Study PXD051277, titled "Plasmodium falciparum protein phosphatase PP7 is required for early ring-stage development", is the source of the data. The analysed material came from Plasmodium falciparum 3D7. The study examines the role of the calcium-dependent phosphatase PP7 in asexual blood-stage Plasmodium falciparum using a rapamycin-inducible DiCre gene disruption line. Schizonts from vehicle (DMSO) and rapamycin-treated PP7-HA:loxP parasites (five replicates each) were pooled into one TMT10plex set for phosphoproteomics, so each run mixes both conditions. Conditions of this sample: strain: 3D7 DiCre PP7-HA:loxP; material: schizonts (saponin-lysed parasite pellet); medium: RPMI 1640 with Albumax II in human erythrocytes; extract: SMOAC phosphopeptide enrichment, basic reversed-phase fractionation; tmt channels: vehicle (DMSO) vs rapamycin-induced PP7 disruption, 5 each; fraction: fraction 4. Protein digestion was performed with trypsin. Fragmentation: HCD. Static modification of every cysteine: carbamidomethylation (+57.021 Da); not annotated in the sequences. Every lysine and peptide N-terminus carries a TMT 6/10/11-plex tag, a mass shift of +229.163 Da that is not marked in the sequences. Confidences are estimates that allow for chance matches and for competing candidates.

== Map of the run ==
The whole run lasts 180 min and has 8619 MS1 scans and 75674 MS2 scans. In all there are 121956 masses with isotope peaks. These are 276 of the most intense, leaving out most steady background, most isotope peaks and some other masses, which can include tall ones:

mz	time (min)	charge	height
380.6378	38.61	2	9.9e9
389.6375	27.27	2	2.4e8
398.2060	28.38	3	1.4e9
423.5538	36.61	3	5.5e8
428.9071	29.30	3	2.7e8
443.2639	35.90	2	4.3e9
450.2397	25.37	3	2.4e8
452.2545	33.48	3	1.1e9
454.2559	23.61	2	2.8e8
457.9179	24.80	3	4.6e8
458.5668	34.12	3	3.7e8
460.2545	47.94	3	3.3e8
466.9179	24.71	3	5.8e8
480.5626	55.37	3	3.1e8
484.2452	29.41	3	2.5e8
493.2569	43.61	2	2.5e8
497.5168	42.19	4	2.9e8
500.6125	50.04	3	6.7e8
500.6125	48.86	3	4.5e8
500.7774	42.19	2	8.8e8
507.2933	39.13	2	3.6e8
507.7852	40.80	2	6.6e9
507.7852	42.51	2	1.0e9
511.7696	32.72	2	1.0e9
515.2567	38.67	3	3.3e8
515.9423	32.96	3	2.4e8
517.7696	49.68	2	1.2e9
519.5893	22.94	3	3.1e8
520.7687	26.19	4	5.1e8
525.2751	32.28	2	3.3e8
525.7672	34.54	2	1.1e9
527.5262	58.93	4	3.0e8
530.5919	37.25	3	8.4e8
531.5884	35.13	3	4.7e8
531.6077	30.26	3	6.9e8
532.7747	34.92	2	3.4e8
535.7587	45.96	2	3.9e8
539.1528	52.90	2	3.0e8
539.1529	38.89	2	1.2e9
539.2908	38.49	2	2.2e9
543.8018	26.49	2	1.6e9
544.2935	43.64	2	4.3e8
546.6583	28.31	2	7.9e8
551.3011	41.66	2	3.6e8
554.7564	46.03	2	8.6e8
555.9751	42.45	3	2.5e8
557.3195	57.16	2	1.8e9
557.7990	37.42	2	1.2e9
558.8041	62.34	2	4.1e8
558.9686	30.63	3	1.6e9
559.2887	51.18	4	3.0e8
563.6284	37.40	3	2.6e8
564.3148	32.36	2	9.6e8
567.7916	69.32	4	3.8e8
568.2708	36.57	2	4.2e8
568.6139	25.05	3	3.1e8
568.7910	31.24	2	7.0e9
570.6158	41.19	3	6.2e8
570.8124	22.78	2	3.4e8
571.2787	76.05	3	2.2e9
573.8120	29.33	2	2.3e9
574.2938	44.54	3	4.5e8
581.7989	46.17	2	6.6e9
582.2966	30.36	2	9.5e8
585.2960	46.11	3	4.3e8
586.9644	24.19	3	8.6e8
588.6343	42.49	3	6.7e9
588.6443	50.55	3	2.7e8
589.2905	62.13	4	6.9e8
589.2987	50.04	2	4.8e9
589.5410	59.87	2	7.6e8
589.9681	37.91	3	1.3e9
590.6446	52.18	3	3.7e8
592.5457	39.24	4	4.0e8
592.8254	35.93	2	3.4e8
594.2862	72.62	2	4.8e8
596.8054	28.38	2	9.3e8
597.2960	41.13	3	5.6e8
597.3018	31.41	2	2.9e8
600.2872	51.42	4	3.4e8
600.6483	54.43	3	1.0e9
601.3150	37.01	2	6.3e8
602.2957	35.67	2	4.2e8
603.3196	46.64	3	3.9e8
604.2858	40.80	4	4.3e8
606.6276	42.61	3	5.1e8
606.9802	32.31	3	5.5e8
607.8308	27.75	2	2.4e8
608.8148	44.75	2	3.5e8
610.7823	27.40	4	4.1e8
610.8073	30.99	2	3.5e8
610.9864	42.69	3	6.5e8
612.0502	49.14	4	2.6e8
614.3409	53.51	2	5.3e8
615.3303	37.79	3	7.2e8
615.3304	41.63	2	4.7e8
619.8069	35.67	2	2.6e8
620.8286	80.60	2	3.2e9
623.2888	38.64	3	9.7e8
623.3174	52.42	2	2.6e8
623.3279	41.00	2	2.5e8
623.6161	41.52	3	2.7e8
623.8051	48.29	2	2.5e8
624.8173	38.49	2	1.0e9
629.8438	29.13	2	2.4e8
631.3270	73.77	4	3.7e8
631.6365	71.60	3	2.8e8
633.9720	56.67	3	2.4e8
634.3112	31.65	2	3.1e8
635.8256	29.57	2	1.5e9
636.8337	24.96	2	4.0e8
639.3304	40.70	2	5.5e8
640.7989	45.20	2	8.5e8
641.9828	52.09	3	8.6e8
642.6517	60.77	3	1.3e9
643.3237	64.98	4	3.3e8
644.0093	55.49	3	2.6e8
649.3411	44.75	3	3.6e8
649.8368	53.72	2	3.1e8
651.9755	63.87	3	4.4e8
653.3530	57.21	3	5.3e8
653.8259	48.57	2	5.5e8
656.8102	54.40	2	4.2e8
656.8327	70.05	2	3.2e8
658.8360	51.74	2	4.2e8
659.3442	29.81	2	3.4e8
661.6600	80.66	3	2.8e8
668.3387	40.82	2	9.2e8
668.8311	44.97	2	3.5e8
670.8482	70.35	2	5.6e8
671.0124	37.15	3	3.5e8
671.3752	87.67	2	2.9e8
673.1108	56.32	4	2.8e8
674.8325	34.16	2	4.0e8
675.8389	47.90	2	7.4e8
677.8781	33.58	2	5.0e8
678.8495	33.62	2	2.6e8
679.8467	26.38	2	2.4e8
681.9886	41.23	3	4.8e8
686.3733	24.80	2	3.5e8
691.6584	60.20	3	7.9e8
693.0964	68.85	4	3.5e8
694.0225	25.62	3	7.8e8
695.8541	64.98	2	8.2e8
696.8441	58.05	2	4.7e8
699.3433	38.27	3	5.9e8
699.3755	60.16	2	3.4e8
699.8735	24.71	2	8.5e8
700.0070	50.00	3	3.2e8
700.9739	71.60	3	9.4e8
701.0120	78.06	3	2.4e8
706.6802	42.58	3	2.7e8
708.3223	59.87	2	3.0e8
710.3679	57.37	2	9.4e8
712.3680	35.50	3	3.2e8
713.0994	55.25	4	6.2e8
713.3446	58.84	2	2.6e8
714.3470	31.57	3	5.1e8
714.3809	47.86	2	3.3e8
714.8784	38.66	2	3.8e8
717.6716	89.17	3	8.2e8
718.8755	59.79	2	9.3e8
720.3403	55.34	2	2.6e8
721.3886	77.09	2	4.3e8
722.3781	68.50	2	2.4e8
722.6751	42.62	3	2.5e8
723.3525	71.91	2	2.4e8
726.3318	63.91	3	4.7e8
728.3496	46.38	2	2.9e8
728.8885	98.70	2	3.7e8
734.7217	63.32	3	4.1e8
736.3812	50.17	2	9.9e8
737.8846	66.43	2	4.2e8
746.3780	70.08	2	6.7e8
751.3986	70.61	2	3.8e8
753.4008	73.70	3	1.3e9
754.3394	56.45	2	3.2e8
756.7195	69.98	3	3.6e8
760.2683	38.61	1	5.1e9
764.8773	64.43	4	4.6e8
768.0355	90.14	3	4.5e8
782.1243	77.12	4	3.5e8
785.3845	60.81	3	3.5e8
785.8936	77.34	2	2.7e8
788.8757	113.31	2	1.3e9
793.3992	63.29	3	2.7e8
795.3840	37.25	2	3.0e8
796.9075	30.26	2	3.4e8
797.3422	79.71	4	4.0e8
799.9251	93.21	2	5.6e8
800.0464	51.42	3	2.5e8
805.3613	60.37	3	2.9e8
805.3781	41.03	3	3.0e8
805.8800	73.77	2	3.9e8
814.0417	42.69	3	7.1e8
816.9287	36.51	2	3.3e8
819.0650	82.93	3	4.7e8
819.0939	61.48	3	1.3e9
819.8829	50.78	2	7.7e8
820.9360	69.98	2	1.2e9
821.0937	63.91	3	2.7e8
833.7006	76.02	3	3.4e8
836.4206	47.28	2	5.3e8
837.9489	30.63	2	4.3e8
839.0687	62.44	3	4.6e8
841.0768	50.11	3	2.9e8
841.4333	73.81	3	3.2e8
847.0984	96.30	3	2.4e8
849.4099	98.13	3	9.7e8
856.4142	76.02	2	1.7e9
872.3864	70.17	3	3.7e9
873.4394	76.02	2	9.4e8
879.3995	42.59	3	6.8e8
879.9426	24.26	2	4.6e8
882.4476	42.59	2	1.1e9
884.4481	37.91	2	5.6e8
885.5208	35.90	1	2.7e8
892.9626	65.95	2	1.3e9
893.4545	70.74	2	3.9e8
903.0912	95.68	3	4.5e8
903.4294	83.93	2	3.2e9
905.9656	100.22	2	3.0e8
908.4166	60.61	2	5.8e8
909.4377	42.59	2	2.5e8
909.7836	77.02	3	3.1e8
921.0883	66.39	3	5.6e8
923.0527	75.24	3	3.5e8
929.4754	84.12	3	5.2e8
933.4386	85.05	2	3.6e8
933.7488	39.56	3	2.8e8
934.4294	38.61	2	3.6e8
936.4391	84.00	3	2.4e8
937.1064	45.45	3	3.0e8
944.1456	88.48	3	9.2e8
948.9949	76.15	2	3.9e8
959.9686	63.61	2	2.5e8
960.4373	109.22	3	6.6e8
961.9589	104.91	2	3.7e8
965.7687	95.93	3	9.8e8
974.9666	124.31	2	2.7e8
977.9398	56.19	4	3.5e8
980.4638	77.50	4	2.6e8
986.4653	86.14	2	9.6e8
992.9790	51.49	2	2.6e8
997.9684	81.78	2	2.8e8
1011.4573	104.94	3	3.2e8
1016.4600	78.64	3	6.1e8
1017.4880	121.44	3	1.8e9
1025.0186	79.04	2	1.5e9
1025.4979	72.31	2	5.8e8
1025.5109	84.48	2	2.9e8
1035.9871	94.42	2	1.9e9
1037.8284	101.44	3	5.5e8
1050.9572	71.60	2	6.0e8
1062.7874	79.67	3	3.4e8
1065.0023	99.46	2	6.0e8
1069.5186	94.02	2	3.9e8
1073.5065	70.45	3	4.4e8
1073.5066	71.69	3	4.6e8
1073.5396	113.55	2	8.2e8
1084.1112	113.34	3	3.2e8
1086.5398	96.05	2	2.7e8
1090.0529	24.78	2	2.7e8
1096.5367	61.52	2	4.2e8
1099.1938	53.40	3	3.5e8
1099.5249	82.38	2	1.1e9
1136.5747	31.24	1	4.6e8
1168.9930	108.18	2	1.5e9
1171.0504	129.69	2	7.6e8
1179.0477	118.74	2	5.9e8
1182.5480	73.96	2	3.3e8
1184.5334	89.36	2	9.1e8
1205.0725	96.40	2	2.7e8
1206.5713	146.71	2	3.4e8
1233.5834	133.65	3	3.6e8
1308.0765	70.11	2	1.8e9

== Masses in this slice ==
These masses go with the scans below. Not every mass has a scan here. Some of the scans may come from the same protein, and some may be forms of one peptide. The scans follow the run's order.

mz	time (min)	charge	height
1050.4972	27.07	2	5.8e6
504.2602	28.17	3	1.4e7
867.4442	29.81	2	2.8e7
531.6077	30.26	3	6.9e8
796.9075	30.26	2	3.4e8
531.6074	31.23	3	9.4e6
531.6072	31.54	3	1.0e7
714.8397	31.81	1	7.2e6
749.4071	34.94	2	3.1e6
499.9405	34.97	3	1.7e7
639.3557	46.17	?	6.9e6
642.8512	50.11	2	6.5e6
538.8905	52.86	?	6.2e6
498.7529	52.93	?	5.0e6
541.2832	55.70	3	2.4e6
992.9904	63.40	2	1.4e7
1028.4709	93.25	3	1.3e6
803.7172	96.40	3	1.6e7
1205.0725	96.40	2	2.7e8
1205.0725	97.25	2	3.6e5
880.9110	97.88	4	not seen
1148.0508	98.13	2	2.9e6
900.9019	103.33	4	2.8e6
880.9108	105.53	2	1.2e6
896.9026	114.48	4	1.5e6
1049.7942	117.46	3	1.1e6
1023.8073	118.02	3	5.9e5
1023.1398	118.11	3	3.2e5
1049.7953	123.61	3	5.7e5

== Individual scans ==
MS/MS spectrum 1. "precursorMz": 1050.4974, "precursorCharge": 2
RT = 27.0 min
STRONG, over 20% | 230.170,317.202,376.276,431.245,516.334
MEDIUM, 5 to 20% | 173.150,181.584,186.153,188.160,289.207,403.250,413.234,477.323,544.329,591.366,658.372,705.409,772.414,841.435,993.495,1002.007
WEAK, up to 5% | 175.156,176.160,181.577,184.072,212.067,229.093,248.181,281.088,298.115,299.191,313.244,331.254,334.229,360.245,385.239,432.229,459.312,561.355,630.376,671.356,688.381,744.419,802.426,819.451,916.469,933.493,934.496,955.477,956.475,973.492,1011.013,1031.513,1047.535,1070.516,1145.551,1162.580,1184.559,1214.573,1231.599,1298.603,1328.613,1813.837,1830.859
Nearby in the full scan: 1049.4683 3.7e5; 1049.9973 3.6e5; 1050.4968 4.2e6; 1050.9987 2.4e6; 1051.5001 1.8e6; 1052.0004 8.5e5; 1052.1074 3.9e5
Fragment matches:
376.276 → y1
477.323 → y2
591.366 → y3
705.409 → y4
819.451 → y5
933.493 → y6
1047.535 → y7
317.202 → b1
431.245 → b2
544.329 → b3
658.372 → b4
772.414 → b5
459.312 → y2-H2O
688.381 → y4-NH3
802.426 → y5-NH3
916.469 → y6-NH3
413.234 → b2-H2O
841.435 → b6-H3PO4
955.477 → b7-H3PO4
289.207 → a1
403.250 → a2
516.334 → a3
630.376 → a4
744.419 → a5
229.093 → NN internal
230.170 → whole tag
934.496 → y6 isotope
Best hit: SNINNS[Phospho]NNNNNNTK - 99%

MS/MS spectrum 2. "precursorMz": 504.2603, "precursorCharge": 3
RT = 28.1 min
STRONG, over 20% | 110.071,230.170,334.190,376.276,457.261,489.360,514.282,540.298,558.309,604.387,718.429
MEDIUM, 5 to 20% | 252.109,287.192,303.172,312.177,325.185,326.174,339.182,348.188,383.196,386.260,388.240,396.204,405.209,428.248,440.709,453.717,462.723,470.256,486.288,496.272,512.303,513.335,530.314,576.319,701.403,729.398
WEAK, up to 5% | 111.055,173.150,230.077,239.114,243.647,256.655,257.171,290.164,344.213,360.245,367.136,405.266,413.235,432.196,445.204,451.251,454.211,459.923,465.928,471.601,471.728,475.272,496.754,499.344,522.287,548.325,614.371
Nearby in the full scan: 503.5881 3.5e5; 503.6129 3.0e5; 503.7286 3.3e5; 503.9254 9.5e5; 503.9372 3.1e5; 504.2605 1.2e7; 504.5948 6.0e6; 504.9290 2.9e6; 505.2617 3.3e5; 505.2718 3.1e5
Fragment matches:
376.276 → y1
489.360 → y2
604.387 → y3
718.429 → y4
428.248 → y5^2+
287.192 → b1
388.240 → b2
475.272 → b3
701.403 → y4-NH3
457.261 → b3-H2O
558.309 → b4-H3PO4
348.188 → b5-H3PO4^2+
405.209 → b6-H3PO4^2+
462.723 → b7-H3PO4^2+
360.245 → a2
471.601 → parent-H3PO4^3+
230.077 → ND internal
252.109 → HN internal
367.136 → HND internal
110.071 → imm. H
230.170 → whole tag
Best hit: GTST[Phospho]HNDIK - 65%; GTS[Phospho]THNDIK - 30%

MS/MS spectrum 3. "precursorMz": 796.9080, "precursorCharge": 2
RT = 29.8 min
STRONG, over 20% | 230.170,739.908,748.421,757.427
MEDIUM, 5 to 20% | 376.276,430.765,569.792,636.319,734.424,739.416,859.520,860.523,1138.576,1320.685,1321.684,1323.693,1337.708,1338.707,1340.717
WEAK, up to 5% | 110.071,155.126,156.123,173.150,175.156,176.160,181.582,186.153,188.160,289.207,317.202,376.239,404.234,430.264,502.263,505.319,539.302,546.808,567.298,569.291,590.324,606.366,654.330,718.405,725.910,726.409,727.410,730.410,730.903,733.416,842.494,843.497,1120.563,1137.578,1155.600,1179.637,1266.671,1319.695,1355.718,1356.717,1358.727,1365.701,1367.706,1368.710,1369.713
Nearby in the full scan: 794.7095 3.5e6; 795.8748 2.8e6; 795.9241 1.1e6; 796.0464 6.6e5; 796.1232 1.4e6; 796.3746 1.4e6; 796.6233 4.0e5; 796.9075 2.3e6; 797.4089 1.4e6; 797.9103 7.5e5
Fragment matches:
376.276 → y1
505.319 → y2
606.366 → y3
859.520 → y5
430.264 → y5^2+
317.202 → b1
404.234 → b2
567.298 → b3
842.494 → y5-NH3
636.319 → b4-H3PO4
289.207 → a1
376.239 → a2
539.302 → a3
230.170 → whole tag
Best hit: SSYS[Phospho]PRTEK - 90%

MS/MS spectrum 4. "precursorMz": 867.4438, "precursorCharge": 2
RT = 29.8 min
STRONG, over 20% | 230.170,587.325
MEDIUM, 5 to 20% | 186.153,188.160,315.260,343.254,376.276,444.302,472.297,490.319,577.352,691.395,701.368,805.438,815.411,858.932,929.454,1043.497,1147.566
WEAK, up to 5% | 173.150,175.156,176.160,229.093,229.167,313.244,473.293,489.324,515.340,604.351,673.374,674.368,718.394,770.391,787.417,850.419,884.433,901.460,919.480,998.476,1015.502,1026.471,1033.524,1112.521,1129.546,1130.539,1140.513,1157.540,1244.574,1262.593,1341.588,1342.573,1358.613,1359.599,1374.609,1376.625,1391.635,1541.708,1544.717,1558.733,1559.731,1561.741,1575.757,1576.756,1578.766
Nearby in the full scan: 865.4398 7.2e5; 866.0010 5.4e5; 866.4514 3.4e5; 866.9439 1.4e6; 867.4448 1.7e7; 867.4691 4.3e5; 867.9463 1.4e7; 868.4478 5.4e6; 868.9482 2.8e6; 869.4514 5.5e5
Fragment matches:
376.276 → y1
490.319 → y2
577.352 → y3
691.395 → y4
805.438 → y5
919.480 → y6
1033.524 → y7
1147.566 → y8
1262.593 → y9
1391.635 → y10
343.254 → b1
472.297 → b2
587.325 → b3
701.368 → b4
815.411 → b5
929.454 → b6
1043.497 → b7
1157.540 → b8
1244.574 → b9
1358.613 → b10
473.293 → y2-NH3
674.368 → y4-NH3
1129.546 → y8-H2O
1130.539 → y8-NH3
1374.609 → y10-NH3
1026.471 → b7-NH3
1140.513 → b8-NH3
1341.588 → b10-NH3
315.260 → a1
444.302 → a2
673.374 → a4
787.417 → a5
901.460 → a6
1015.502 → a7
858.932 → parent-NH3^2+
229.093 → NN internal
230.170 → whole tag
Best hit: LEDNNNNNSNK - 99%

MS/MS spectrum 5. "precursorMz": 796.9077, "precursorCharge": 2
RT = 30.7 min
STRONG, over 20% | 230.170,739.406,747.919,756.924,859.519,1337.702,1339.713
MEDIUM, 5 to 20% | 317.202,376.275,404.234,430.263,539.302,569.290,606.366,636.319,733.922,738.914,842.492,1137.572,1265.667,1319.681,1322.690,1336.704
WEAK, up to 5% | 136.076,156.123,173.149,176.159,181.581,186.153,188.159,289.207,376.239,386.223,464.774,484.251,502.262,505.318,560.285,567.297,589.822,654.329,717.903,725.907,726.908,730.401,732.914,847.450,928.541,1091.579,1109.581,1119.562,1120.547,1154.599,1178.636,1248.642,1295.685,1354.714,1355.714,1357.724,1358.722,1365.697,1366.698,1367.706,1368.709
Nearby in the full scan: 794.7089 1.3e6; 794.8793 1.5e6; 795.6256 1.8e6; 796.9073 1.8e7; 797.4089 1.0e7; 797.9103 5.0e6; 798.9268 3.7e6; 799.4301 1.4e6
Same precursor as scan 3. Recurring here: that scan's b1, b2, b3, y1, y2, y3, y5 and y5^2+.
Fragment matches:
376.275 → y1
505.318 → y2
606.366 → y3
859.519 → y5
430.263 → y5^2+
317.202 → b1
404.234 → b2
567.297 → b3
842.492 → y5-NH3
928.541 → y6-H3PO4
464.774 → y6-H3PO4^2+
1178.636 → y8-H3PO4
589.822 → y8-H3PO4^2+
386.223 → b2-H2O
636.319 → b4-H3PO4
1119.562 → b8-H3PO4
560.285 → b8-H3PO4^2+
289.207 → a1
376.239 → a2
539.302 → a3
747.919 → parent-H3PO4^2+
484.251 → PRTE internal
136.076 → imm. Y
230.170 → whole tag
Best hit: SSYS[Phospho]PRTEK - 99%

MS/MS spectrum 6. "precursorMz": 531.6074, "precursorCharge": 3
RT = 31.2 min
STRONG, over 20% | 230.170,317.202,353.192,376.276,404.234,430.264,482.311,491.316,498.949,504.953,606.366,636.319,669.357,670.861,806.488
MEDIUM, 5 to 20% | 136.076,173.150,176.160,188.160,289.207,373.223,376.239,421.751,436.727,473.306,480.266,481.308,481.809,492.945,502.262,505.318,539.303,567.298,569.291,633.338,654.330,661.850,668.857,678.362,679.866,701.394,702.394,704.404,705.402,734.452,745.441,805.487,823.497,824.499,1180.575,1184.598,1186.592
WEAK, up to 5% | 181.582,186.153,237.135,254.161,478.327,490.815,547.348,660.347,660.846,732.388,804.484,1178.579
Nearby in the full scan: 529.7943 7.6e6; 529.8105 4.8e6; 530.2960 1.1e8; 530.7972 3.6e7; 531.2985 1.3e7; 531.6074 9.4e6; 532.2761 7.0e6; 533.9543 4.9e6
The same neutral mass as scan 5, in a different charge state. Shared peaks include that scan's b1, b2, b3, y1, y2, y3 and y5^2+.
Fragment matches:
376.276 → y1
505.318 → y2
606.366 → y3
430.264 → y5^2+
317.202 → b1
404.234 → b2
567.298 → b3
745.441 → y4-NH3
373.223 → y4-NH3^2+
421.751 → y5-NH3^2+
636.319 → b4-H3PO4
289.207 → a1
376.239 → a2
539.303 → a3
498.949 → parent-H3PO4^3+
136.076 → imm. Y
230.170 → whole tag
Best hit: SSYS[Phospho]PRTEK - 99%

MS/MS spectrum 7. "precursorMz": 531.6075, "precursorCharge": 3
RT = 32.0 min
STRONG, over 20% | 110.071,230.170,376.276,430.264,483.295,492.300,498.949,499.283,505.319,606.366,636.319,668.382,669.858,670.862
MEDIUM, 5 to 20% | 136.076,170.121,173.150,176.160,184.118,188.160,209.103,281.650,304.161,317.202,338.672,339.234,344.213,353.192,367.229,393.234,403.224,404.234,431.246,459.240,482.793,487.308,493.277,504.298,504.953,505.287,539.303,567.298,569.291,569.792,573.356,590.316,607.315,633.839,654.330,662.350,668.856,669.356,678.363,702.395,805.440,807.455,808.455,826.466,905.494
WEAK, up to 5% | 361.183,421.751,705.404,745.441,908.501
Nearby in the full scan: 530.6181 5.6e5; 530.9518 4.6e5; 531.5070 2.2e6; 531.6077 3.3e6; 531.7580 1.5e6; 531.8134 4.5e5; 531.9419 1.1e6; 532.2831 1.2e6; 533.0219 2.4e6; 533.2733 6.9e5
Same neutral mass as scan 5, at another charge. Shared peaks include scan 5's b1, b2, b3, y1, y2, y3 and y5^2+.
Fragment matches:
376.276 → y1
505.319 → y2
606.366 → y3
430.264 → y5^2+
317.202 → b1
404.234 → b2
567.298 → b3
487.308 → y2-H2O
745.441 → y4-NH3
421.751 → y5-NH3^2+
636.319 → b4-H3PO4
539.303 → a3
498.949 → parent-H3PO4^3+
136.076 → imm. Y
230.170 → whole tag
Best hit: SSYS[Phospho]PRTEK - 99%

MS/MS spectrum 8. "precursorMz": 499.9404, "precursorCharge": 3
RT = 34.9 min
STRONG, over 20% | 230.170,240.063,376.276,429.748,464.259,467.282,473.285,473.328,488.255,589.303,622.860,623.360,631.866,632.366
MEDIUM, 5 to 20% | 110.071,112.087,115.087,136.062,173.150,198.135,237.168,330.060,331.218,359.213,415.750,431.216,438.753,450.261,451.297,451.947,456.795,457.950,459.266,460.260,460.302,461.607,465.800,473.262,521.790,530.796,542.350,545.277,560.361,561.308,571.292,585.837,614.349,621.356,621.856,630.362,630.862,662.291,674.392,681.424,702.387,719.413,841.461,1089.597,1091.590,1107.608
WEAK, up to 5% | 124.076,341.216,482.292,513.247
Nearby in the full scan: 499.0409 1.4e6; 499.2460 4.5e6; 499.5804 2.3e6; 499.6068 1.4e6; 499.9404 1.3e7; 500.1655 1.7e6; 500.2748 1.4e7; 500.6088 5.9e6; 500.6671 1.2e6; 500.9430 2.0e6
Fragment matches:
376.276 → y1
473.328 → y2
237.168 → y2^2+
359.213 → b1
488.255 → b2
589.303 → b3
702.387 → b4
429.748 → b5^2+
513.247 → b6^2+
542.350 → y3-H3PO4
456.795 → y6-H3PO4^2+
571.292 → b3-H2O
841.461 → b5-NH3
464.259 → b6-H3PO4^2+
331.218 → a1
460.260 → a2
561.308 → a3
674.392 → a4
467.282 → parent-H3PO4^3+
112.087 → imm. R-NH3
230.170 → whole tag
Best hit: EETLRS[Phospho]PK - 99%

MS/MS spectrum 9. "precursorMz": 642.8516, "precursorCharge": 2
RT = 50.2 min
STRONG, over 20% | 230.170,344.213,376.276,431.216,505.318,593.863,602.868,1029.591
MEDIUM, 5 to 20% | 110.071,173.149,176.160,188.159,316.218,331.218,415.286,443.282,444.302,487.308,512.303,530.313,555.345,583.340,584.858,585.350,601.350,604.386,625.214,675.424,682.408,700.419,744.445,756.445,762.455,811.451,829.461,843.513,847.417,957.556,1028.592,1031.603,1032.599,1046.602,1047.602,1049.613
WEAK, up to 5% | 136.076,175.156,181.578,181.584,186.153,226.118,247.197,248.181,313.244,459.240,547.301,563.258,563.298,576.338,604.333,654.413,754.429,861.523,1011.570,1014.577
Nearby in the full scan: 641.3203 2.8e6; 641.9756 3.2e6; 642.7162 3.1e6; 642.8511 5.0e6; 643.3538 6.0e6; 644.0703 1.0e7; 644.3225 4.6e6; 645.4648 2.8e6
Fragment matches:
376.276 → y1
505.318 → y2
604.386 → y3
675.424 → y4
344.213 → b1
443.282 → b2
487.308 → y2-H2O
744.445 → y5-H3PO4
843.513 → y6-H3PO4
512.303 → b3-H3PO4
583.340 → b4-H3PO4
682.408 → b5-H3PO4
811.451 → b6-H3PO4
316.218 → a1
415.286 → a2
593.863 → parent-H3PO4^2+
230.170 → whole tag
Best hit: NVS[Phospho]AVEK - 99%

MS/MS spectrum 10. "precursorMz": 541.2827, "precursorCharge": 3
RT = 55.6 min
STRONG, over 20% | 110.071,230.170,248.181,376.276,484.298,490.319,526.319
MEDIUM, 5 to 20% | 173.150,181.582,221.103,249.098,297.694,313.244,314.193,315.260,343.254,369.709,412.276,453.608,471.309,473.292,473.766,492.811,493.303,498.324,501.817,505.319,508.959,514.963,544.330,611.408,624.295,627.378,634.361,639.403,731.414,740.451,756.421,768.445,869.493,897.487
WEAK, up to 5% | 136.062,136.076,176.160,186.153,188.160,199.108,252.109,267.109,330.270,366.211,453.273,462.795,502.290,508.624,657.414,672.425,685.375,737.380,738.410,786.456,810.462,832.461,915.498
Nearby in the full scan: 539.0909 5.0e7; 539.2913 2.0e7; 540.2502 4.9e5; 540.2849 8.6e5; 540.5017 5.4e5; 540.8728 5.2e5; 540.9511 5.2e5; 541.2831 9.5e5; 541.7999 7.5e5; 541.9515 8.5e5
Fragment matches:
376.276 → y1
490.319 → y2
627.378 → y3
314.193 → y3^2+
756.421 → y4
343.254 → b1
624.295 → b3
737.380 → b4
473.292 → y2-NH3
738.410 → y4-H2O
369.709 → y4-H2O^2+
412.276 → b2-H3PO4
526.319 → b3-H3PO4
639.403 → b4-H3PO4
768.445 → b5-H3PO4
897.487 → b6-H3PO4
315.260 → a1
508.624 → parent-H3PO4^3+
249.098 → EH-H2O internal
252.109 → HN internal
267.109 → EH internal
110.071 → imm. H
230.170 → whole tag
Best hit: IS[Phospho]NLEEHNK - 99%

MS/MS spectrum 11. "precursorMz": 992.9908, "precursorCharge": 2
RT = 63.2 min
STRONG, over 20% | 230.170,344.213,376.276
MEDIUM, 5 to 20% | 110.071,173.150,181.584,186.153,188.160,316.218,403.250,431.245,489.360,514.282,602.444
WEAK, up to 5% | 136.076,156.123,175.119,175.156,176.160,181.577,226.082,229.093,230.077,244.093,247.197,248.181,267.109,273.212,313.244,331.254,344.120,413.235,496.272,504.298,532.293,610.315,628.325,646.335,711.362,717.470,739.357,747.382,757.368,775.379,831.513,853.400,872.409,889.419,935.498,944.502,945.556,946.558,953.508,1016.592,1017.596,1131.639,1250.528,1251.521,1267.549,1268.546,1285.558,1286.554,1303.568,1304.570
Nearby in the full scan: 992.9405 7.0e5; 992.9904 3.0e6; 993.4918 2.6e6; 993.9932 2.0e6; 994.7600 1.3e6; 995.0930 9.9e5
Fragment matches:
376.276 → y1
489.360 → y2
602.444 → y3
717.470 → y4
831.513 → y5
945.556 → y6
1016.592 → y7
344.213 → b1
431.245 → b2
413.235 → b2-H2O
514.282 → b3-H3PO4
628.325 → b4-H3PO4
757.368 → b5-H3PO4
1285.558 → b10-H3PO4
316.218 → a1
403.250 → a2
344.120 → NND internal
230.170 → whole tag
946.558 → y6 isotope
1017.596 → y7 isotope
Best hit: NST[Phospho]NENANNDLLK - 98%

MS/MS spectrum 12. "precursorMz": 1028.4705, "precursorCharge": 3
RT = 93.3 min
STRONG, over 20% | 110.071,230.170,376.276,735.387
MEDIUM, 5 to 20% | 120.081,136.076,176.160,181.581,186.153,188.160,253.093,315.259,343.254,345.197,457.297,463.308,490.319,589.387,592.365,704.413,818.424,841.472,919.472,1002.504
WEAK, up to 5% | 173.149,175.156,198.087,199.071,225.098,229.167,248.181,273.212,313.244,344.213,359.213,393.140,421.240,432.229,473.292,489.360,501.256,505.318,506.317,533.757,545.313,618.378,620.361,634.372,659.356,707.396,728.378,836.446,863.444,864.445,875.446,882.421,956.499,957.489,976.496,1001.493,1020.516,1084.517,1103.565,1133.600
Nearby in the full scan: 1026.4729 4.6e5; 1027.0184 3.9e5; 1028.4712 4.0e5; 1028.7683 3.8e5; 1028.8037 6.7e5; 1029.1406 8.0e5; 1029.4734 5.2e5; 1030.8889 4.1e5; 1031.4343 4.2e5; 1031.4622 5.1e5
Fragment matches:
376.276 → y1
490.319 → y2
589.387 → y3
704.413 → y4
841.472 → y5
421.240 → y5^2+
956.499 → y6
1103.565 → y7
343.254 → b1
457.297 → b2
620.361 → b3
735.387 → b4
882.421 → b5
1084.517 → b7
473.292 → y2-NH3
818.424 → b5-CH4SO
919.472 → b6-CH4SO
1020.516 → b7-CH4SO
1133.600 → b8-CH4SO
315.259 → a1
592.365 → a3
707.396 → a4
225.098 → DH-CO internal
253.093 → DH internal
393.140 → NYD internal
110.071 → imm. H
120.081 → imm. F
136.076 → imm. Y
230.170 → whole tag
Best hit: LNYDM[Oxidation]TTITEET[Phospho]NEFDHDVNK - 40%; LNYDM[Oxidation]TTIT[Phospho]EETNEFDHDVNK - 35%; LNYDM[Oxidation]T[Phospho]TITEETNEFDHDVNK - 15%; LNYDM[Oxidation]TT[Phospho]ITEETNEFDHDVNK - 10%

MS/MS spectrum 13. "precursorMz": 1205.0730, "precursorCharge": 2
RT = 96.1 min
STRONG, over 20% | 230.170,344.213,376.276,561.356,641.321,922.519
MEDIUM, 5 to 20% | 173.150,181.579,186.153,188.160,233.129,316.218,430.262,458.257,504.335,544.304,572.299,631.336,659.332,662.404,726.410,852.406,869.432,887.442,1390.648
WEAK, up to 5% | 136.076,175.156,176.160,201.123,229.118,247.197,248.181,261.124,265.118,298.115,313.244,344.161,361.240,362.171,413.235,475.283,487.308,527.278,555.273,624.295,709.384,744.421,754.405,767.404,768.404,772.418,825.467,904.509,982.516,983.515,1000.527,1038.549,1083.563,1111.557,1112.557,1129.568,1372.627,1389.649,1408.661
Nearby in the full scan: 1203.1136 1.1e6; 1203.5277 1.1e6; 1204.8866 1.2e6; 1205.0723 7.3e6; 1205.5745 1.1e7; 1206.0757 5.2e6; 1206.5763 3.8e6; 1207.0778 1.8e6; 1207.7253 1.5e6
Fragment matches:
376.276 → y1
504.335 → y2
561.356 → y3
662.404 → y4
825.467 → y5
922.519 → y6
344.213 → b1
458.257 → b2
572.299 → b3
659.332 → b4
772.418 → b5
887.442 → b6
1000.527 → b7
1129.568 → b8
487.308 → y2-NH3
904.509 → y6-H2O
555.273 → b3-NH3
641.321 → b4-H2O
754.405 → b5-H2O
869.432 → b6-H2O
982.516 → b7-H2O
1111.557 → b8-H2O
316.218 → a1
430.262 → a2
544.304 → a3
631.336 → a4
744.421 → a5
201.123 → SI internal
229.118 → ID internal
233.129 → PY-CO internal
261.124 → PY internal
265.118 → YT internal
344.161 → PYT-H2O internal
362.171 → PYT internal
136.076 → imm. Y
230.170 → whole tag
983.515 → b7-H2O isotope
1112.557 → b8-H2O isotope
Best hit: NNNSIDLEY[Phospho]DPYTGQK - 99%

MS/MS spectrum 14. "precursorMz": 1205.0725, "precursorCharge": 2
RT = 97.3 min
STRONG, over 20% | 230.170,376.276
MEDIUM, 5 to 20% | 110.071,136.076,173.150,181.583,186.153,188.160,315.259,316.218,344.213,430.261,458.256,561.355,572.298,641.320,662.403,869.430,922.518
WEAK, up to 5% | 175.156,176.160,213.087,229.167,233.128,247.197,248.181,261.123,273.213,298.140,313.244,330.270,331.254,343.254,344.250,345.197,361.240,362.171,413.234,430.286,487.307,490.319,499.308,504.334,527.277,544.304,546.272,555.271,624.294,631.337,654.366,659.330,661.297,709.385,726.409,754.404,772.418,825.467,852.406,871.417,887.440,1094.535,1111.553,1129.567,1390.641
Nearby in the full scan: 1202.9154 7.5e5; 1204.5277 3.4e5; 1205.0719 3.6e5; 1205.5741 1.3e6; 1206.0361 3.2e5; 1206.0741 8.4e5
The same precursor as scan 13. Shared peaks include that scan's b6, b8, y1, y2, y3, y4, y5 and y6.
Fragment matches:
376.276 → y1
504.334 → y2
561.355 → y3
662.403 → y4
825.467 → y5
922.518 → y6
344.213 → b1
458.256 → b2
572.298 → b3
659.330 → b4
772.418 → b5
887.440 → b6
1129.567 → b8
487.307 → y2-NH3
555.271 → b3-NH3
641.320 → b4-H2O
754.404 → b5-H2O
869.430 → b6-H2O
1111.553 → b8-H2O
316.218 → a1
430.261 → a2
544.304 → a3
631.337 → a4
213.087 → DP internal
233.128 → PY-CO internal
261.123 → PY internal
362.171 → PYT internal
136.076 → imm. Y
230.170 → whole tag
Best hit: NNNSIDLEY[Phospho]DPYTGQK - 99%

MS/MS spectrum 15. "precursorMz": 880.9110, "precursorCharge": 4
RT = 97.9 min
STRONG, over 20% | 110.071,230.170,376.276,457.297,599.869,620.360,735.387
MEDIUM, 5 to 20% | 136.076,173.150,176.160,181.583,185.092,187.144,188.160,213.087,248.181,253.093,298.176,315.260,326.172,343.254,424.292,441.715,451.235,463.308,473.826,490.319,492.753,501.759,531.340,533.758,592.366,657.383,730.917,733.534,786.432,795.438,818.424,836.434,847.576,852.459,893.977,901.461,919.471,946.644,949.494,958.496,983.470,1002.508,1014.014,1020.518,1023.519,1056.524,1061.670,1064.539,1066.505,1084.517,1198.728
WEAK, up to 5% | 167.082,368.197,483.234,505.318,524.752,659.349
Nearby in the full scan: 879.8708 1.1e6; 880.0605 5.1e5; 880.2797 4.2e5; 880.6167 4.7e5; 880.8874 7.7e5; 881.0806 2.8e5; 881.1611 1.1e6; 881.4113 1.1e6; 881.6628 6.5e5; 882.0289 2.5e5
Fragment matches:
376.276 → y1
733.534 → y2
847.576 → y3
424.292 → y3^2+
946.644 → y4
473.826 → y4^2+
1061.670 → y5
531.340 → y5^2+
1198.728 → y6
599.869 → y6^2+
657.383 → y7^2+
730.917 → y8^2+
795.438 → y9^2+
852.459 → y10^2+
343.254 → b1
457.297 → b2
620.360 → b3
735.387 → b4
983.470 → b6
1084.517 → b7
786.432 → y9-H2O^2+
893.977 → y11-H3PO4^2+
958.496 → y12-H3PO4^2+
818.424 → b5-CH4SO
919.471 → b6-CH4SO
1020.518 → b7-CH4SO
1066.505 → b7-H2O
315.260 → a1
592.366 → a3
1056.524 → a7
253.093 → DH internal
110.071 → imm. H
136.076 → imm. Y
230.170 → whole tag
Best hit: LNYDM[Oxidation]TTIT[Phospho]EET[Phospho]NEFDHDVNKK - 40%; LNYDM[Oxidation]TT[Phospho]ITEET[Phospho]NEFDHDVNKK - 35%; LNYDM[Oxidation]T[Phospho]TITEET[Phospho]NEFDHDVNKK - 20%

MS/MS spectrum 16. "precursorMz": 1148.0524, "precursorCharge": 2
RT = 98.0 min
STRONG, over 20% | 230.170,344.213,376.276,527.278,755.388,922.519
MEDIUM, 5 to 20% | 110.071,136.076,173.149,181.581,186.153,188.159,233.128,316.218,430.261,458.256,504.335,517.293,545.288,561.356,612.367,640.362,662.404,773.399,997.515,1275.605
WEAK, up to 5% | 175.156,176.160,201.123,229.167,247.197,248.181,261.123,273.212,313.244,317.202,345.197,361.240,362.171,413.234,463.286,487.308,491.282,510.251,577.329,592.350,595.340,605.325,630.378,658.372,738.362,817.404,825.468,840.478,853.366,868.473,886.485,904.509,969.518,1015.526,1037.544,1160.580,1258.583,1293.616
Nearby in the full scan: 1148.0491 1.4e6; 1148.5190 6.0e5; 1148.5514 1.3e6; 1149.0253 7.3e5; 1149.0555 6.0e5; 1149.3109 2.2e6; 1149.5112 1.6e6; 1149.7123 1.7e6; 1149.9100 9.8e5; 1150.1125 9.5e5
Relative to scan 14, this peptide measures about 114.04 Da lighter. Shared peaks include that scan's b1, b2, y1, y2, y3, y4, y5 and y6.
Fragment matches:
376.276 → y1
504.335 → y2
561.356 → y3
662.404 → y4
825.468 → y5
922.519 → y6
1037.544 → y7
344.213 → b1
458.256 → b2
853.366 → b5
487.308 → y2-NH3
904.509 → y6-H2O
527.278 → b3-H3PO4
640.362 → b4-H3PO4
755.388 → b5-H3PO4
868.473 → b6-H3PO4
997.515 → b7-H3PO4
1160.580 → b8-H3PO4
1275.605 → b9-H3PO4
316.218 → a1
430.261 → a2
233.128 → PY-CO internal
261.123 → PY internal
362.171 → PYT internal
136.076 → imm. Y
230.170 → whole tag
Best hit: NNS[Phospho]IDLEYDPYTGQK - 95%; NNSIDLEY[Phospho]DPYTGQK - 5%

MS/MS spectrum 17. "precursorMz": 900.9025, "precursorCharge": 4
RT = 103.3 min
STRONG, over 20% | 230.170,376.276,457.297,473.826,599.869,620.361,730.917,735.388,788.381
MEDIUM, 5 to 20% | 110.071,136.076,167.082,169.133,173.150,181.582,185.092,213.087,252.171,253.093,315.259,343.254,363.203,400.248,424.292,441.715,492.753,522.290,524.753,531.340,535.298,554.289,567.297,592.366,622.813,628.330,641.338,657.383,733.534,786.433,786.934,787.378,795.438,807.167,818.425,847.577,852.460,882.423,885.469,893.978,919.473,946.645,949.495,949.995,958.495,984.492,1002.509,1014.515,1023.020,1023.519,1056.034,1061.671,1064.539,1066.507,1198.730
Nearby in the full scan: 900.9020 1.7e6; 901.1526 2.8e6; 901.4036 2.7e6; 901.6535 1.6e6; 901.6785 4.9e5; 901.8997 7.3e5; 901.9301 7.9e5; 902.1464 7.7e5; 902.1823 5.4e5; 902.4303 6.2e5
Fragment matches:
376.276 → y1
733.534 → y2
847.577 → y3
424.292 → y3^2+
946.645 → y4
473.826 → y4^2+
1061.671 → y5
531.340 → y5^2+
1198.730 → y6
599.869 → y6^2+
400.248 → y6^3+
657.383 → y7^2+
730.917 → y8^2+
795.438 → y9^2+
852.460 → y10^2+
343.254 → b1
457.297 → b2
620.361 → b3
735.388 → b4
882.423 → b5
786.433 → y9-H2O^2+
893.978 → y11-H3PO4^2+
958.495 → y12-H3PO4^2+
1023.020 → y13-H3PO4^2+
818.425 → b5-CH4SO
919.473 → b6-CH4SO
1066.507 → b7-H3PO4
315.259 → a1
592.366 → a3
253.093 → DH internal
110.071 → imm. H
136.076 → imm. Y
230.170 → whole tag
786.934 → y9-H2O^2+ isotope
1023.519 → y13-H3PO4^2+ isotope
Best hit: LNYDM[Oxidation]TT[Phospho]IT[Phospho]EET[Phospho]NEFDHDVNKK - 60%; LNYDM[Oxidation]T[Phospho]TIT[Phospho]EET[Phospho]NEFDHDVNKK - 35%

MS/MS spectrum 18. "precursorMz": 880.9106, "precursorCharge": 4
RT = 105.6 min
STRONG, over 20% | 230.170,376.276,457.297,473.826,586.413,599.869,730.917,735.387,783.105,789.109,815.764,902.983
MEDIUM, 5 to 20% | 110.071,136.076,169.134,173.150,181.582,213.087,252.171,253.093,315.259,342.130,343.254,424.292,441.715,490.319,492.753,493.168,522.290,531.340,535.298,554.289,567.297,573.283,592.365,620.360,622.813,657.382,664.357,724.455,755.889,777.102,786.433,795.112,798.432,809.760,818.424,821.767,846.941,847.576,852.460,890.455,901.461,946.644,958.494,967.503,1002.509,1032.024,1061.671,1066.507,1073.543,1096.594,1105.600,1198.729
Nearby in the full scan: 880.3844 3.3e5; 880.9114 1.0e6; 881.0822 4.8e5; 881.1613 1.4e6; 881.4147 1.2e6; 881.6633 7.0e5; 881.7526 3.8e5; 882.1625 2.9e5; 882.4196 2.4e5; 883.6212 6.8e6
Fragment matches:
376.276 → y1
847.576 → y3
424.292 → y3^2+
946.644 → y4
473.826 → y4^2+
1061.671 → y5
531.340 → y5^2+
1198.729 → y6
599.869 → y6^2+
657.382 → y7^2+
730.917 → y8^2+
852.460 → y10^2+
902.983 → y11^2+
967.503 → y12^2+
1032.024 → y13^2+
343.254 → b1
457.297 → b2
620.360 → b3
735.387 → b4
786.433 → y9-H2O^2+
958.494 → y12-H2O^2+
1073.543 → y14-H3PO4^2+
818.424 → b5-CH4SO
1066.507 → b7-H3PO4
315.259 → a1
592.365 → a3
253.093 → DH internal
110.071 → imm. H
136.076 → imm. Y
230.170 → whole tag
Best hit: LNYDM[Oxidation]T[Phospho]TIT[Phospho]EETNEFDHDVNKK - 55%; LNYDM[Oxidation]TT[Phospho]IT[Phospho]EETNEFDHDVNKK - 35%

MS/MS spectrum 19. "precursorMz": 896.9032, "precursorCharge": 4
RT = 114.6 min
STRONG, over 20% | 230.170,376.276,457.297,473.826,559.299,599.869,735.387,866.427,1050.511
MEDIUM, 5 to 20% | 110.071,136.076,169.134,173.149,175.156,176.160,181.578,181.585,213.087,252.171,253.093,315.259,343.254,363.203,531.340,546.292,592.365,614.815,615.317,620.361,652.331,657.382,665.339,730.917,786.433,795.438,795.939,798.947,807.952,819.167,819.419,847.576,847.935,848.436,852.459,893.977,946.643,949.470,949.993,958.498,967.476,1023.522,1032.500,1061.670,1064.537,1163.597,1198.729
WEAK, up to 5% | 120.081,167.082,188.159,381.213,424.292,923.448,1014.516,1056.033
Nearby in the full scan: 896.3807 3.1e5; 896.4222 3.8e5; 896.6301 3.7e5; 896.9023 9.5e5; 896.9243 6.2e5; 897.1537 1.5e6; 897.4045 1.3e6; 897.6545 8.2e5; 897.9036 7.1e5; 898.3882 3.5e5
Fragment matches:
376.276 → y1
847.576 → y3
424.292 → y3^2+
946.643 → y4
473.826 → y4^2+
1061.670 → y5
531.340 → y5^2+
1198.729 → y6
599.869 → y6^2+
657.382 → y7^2+
730.917 → y8^2+
795.438 → y9^2+
852.459 → y10^2+
343.254 → b1
457.297 → b2
620.361 → b3
735.387 → b4
866.427 → b5
967.476 → b6
786.433 → y9-H2O^2+
893.977 → y11-H3PO4^2+
958.498 → y12-H3PO4^2+
949.470 → b6-H2O
1050.511 → b7-H3PO4
1163.597 → b8-H3PO4
315.259 → a1
592.365 → a3
253.093 → DH internal
110.071 → imm. H
120.081 → imm. F
136.076 → imm. Y
230.170 → whole tag
795.939 → y9^2+ isotope
Best hit: LNYDMTT[Phospho]IT[Phospho]EET[Phospho]NEFDHDVNKK - 85%; LNYDMT[Phospho]TIT[Phospho]EET[Phospho]NEFDHDVNKK - 10%

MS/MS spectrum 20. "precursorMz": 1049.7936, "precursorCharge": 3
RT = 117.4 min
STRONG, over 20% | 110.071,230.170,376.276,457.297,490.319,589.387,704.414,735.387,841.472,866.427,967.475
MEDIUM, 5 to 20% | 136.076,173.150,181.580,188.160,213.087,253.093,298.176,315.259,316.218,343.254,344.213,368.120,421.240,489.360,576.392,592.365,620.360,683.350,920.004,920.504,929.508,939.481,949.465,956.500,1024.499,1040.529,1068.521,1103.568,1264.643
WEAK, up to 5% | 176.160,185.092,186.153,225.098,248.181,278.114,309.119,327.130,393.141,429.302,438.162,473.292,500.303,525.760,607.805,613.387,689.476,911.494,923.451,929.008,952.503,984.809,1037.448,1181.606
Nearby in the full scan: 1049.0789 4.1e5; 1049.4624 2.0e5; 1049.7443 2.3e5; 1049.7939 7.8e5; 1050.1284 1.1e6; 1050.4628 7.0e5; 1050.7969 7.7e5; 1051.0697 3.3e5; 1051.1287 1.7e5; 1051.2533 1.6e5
Compared with scan 19, this peptide measures about 437.22 Da lighter. Recurring here: scan 19's b1, b2, b3, b4, b5, b6 and y1.
Fragment matches:
376.276 → y1
490.319 → y2
589.387 → y3
704.414 → y4
841.472 → y5
421.240 → y5^2+
956.500 → y6
1103.568 → y7
343.254 → b1
457.297 → b2
620.360 → b3
735.387 → b4
866.427 → b5
967.475 → b6
1068.521 → b7
1181.606 → b8
473.292 → y2-NH3
939.481 → y6-NH3
607.805 → y8-H2O^2+
949.465 → b6-H2O
1264.643 → b9-H3PO4
315.259 → a1
429.302 → a2
592.365 → a3
1040.529 → a7
225.098 → DH-CO internal
253.093 → DH internal
278.114 → NY internal
368.120 → DHD internal
393.141 → NYD internal
110.071 → imm. H
136.076 → imm. Y
230.170 → whole tag
Best hit: LNYDMTTIT[Phospho]EET[Phospho]NEFDHDVNK - 98%

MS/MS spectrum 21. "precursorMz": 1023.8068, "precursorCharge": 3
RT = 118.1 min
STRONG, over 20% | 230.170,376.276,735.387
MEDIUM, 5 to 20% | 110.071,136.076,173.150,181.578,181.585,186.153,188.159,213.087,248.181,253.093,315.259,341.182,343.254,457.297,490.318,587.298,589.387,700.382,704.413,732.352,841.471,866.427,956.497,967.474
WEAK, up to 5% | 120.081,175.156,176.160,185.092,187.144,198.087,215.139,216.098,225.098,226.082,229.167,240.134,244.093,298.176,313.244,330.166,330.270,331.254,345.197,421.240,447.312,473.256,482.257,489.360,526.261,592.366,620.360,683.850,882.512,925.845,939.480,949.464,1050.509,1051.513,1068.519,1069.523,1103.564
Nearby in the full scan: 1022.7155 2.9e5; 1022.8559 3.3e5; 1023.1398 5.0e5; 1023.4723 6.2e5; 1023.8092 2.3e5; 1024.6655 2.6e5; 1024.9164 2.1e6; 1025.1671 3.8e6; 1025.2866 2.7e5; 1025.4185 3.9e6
Fragment matches:
376.276 → y1
490.318 → y2
589.387 → y3
704.413 → y4
841.471 → y5
421.240 → y5^2+
956.497 → y6
1103.564 → y7
343.254 → b1
457.297 → b2
620.360 → b3
735.387 → b4
866.427 → b5
967.474 → b6
1068.519 → b7
939.480 → y6-NH3
949.464 → b6-H2O
1050.509 → b7-H2O
315.259 → a1
592.366 → a3
187.144 → TI-CO internal
198.087 → TN-H2O internal
215.139 → TI internal
216.098 → TN internal
225.098 → DH-CO internal
226.082 → NE-H2O internal
244.093 → NE internal
253.093 → DH internal
110.071 → imm. H
120.081 → imm. F
136.076 → imm. Y
230.170 → whole tag
1051.513 → b7-H2O isotope
1069.523 → b7 isotope
Best hit: LNYDMTTIT[Phospho]EETNEFDHDVNK with an M+2 precursor - 45%; LNYDMTTITEET[Phospho]NEFDHDVNK with an M+2 precursor - 45%

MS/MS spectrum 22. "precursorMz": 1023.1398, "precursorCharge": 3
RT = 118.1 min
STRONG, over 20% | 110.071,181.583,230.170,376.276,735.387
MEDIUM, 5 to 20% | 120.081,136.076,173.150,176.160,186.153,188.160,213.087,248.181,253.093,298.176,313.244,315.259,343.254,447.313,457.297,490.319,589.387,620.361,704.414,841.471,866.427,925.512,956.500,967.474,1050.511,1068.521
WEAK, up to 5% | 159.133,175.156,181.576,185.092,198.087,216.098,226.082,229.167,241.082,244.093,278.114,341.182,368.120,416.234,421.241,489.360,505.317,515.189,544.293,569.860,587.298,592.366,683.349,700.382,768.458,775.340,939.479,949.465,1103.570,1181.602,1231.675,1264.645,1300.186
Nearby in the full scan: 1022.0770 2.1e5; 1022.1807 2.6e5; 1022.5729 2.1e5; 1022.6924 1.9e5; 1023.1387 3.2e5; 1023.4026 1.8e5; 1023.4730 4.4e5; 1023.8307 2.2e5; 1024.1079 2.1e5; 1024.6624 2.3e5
Relative to scan 20, the neutral mass is about 79.96 Da lighter. Shared peaks include scan 20's y1, y2, y3, y4, y5, y5^2+, y6 and y7.
Fragment matches:
376.276 → y1
490.319 → y2
589.387 → y3
704.414 → y4
841.471 → y5
421.241 → y5^2+
956.500 → y6
1103.570 → y7
343.254 → b1
457.297 → b2
620.361 → b3
735.387 → b4
866.427 → b5
967.474 → b6
1068.521 → b7
1181.602 → b8
939.479 → y6-NH3
949.465 → b6-H2O
1050.511 → b7-H2O
1264.645 → b9-H3PO4
315.259 → a1
592.366 → a3
198.087 → TN-H2O internal
216.098 → TN internal
226.082 → NE-H2O internal
244.093 → NE internal
253.093 → DH internal
278.114 → NY internal
368.120 → DHD internal
515.189 → FDHD internal
110.071 → imm. H
120.081 → imm. F
136.076 → imm. Y
230.170 → whole tag
Best hit: LNYDMTTIT[Phospho]EETNEFDHDVNK - 60%; LNYDMTTITEET[Phospho]NEFDHDVNK - 40%

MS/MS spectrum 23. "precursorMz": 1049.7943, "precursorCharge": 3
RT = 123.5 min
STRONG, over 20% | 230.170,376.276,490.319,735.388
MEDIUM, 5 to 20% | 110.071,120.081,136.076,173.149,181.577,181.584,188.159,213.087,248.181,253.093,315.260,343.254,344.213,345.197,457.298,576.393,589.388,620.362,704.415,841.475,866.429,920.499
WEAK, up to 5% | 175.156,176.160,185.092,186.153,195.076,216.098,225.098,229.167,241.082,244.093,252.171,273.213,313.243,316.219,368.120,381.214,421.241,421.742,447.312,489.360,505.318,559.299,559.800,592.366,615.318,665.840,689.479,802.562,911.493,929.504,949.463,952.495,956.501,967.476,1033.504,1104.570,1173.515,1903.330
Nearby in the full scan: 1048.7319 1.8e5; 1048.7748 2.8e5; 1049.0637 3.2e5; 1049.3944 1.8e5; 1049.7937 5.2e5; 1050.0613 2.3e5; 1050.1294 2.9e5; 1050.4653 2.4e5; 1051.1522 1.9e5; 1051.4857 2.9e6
Fragment matches:
376.276 → y1
490.319 → y2
589.388 → y3
704.415 → y4
841.475 → y5
421.241 → y5^2+
956.501 → y6
343.254 → b1
457.298 → b2
620.362 → b3
735.388 → b4
866.429 → b5
967.476 → b6
949.463 → b6-H2O
315.260 → a1
592.366 → a3
216.098 → NE-CO internal
225.098 → DH-CO internal
244.093 → NE internal
253.093 → DH internal
368.120 → DHD internal
110.071 → imm. H
120.081 → imm. F
136.076 → imm. Y
230.170 → whole tag
Best hit: LNYDMTT[Phospho]ITEET[Phospho]NEFDHDVNK - 35%; LNYDMTT[Phospho]IT[Phospho]EETNEFDHDVNK - 30%; LNYDMTTIT[Phospho]EET[Phospho]NEFDHDVNK - 20%

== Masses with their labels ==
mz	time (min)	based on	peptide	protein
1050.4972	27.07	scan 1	SNINNS[Phospho]NNNNNNTK	Uncharacterized protein (A0A143ZYL5)
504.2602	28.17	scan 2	GTST[Phospho]HNDIK (site uncertain)	Uncharacterized protein (A0A143ZYL5)
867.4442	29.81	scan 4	LEDNNNNNSNK	Uncharacterized protein (A0A143ZYL5)
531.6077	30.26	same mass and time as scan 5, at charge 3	SSYS[Phospho]PRTEK	Uncharacterized protein (A0A143ZYL5)
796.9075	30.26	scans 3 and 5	SSYS[Phospho]PRTEK	Uncharacterized protein (A0A143ZYL5)
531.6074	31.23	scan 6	SSYS[Phospho]PRTEK	Uncharacterized protein (A0A143ZYL5)
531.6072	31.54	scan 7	SSYS[Phospho]PRTEK	Uncharacterized protein (A0A143ZYL5)
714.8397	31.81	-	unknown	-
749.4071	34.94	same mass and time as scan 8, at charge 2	EETLRS[Phospho]PK	Uncharacterized protein (A0A143ZYL5)
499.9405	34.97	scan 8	EETLRS[Phospho]PK	Uncharacterized protein (A0A143ZYL5)
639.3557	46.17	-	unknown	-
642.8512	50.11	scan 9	NVS[Phospho]AVEK	Uncharacterized protein (A0A143ZYL5)
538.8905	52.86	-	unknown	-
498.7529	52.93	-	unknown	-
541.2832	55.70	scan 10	IS[Phospho]NLEEHNK	Uncharacterized protein (A0A143ZYL5)
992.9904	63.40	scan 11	NST[Phospho]NENANNDLLK	Uncharacterized protein (A0A143ZYL5)
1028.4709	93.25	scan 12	LNYDM[Oxidation]TTITEET[Phospho]NEFDHDVNK (site uncertain)	Uncharacterized protein (A0A143ZYL5)
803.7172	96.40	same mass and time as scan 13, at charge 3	NNNSIDLEY[Phospho]DPYTGQK	Uncharacterized protein (A0A143ZYL5)
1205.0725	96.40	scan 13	NNNSIDLEY[Phospho]DPYTGQK	Uncharacterized protein (A0A143ZYL5)
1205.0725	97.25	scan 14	NNNSIDLEY[Phospho]DPYTGQK	Uncharacterized protein (A0A143ZYL5)
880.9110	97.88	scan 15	LNYDM[Oxidation]TTIT[Phospho]EET[Phospho]NEFDHDVNKK (site uncertain)	Uncharacterized protein (A0A143ZYL5)
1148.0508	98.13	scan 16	NNS[Phospho]IDLEYDPYTGQK (site uncertain)	Uncharacterized protein (A0A143ZYL5)
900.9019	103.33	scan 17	LNYDM[Oxidation]TT[Phospho]IT[Phospho]EET[Phospho]NEFDHDVNKK (site uncertain)	Uncharacterized protein (A0A143ZYL5)
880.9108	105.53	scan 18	LNYDM[Oxidation]T[Phospho]TIT[Phospho]EETNEFDHDVNKK (site uncertain)	Uncharacterized protein (A0A143ZYL5)
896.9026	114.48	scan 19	LNYDMTT[Phospho]IT[Phospho]EET[Phospho]NEFDHDVNKK (site uncertain)	Uncharacterized protein (A0A143ZYL5)
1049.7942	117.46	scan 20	LNYDMTTIT[Phospho]EET[Phospho]NEFDHDVNK	Uncharacterized protein (A0A143ZYL5)
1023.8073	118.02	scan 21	LNYDMTTIT[Phospho]EETNEFDHDVNK with an M+2 precursor (site uncertain)	Uncharacterized protein (A0A143ZYL5)
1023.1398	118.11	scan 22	LNYDMTTIT[Phospho]EETNEFDHDVNK (site uncertain)	Uncharacterized protein (A0A143ZYL5)
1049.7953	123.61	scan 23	LNYDMTT[Phospho]ITEET[Phospho]NEFDHDVNK (site uncertain)	Uncharacterized protein (A0A143ZYL5)

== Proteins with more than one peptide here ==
- Scans 1, 2, 3, 4, 5, 6, 7, 8, 9, 10, 11, 12, 13, 14, 15, 16, 17, 18, 19, 20, 21, 22 and 23: 12 peptides of Uncharacterized protein (PF3D7_1036900, A0A143ZYL5). These scans cover residues 34-42, 146-159, 227-233, 254-275, 384-394, 517-554, 587-595 and 653-660 of its 1681 residues.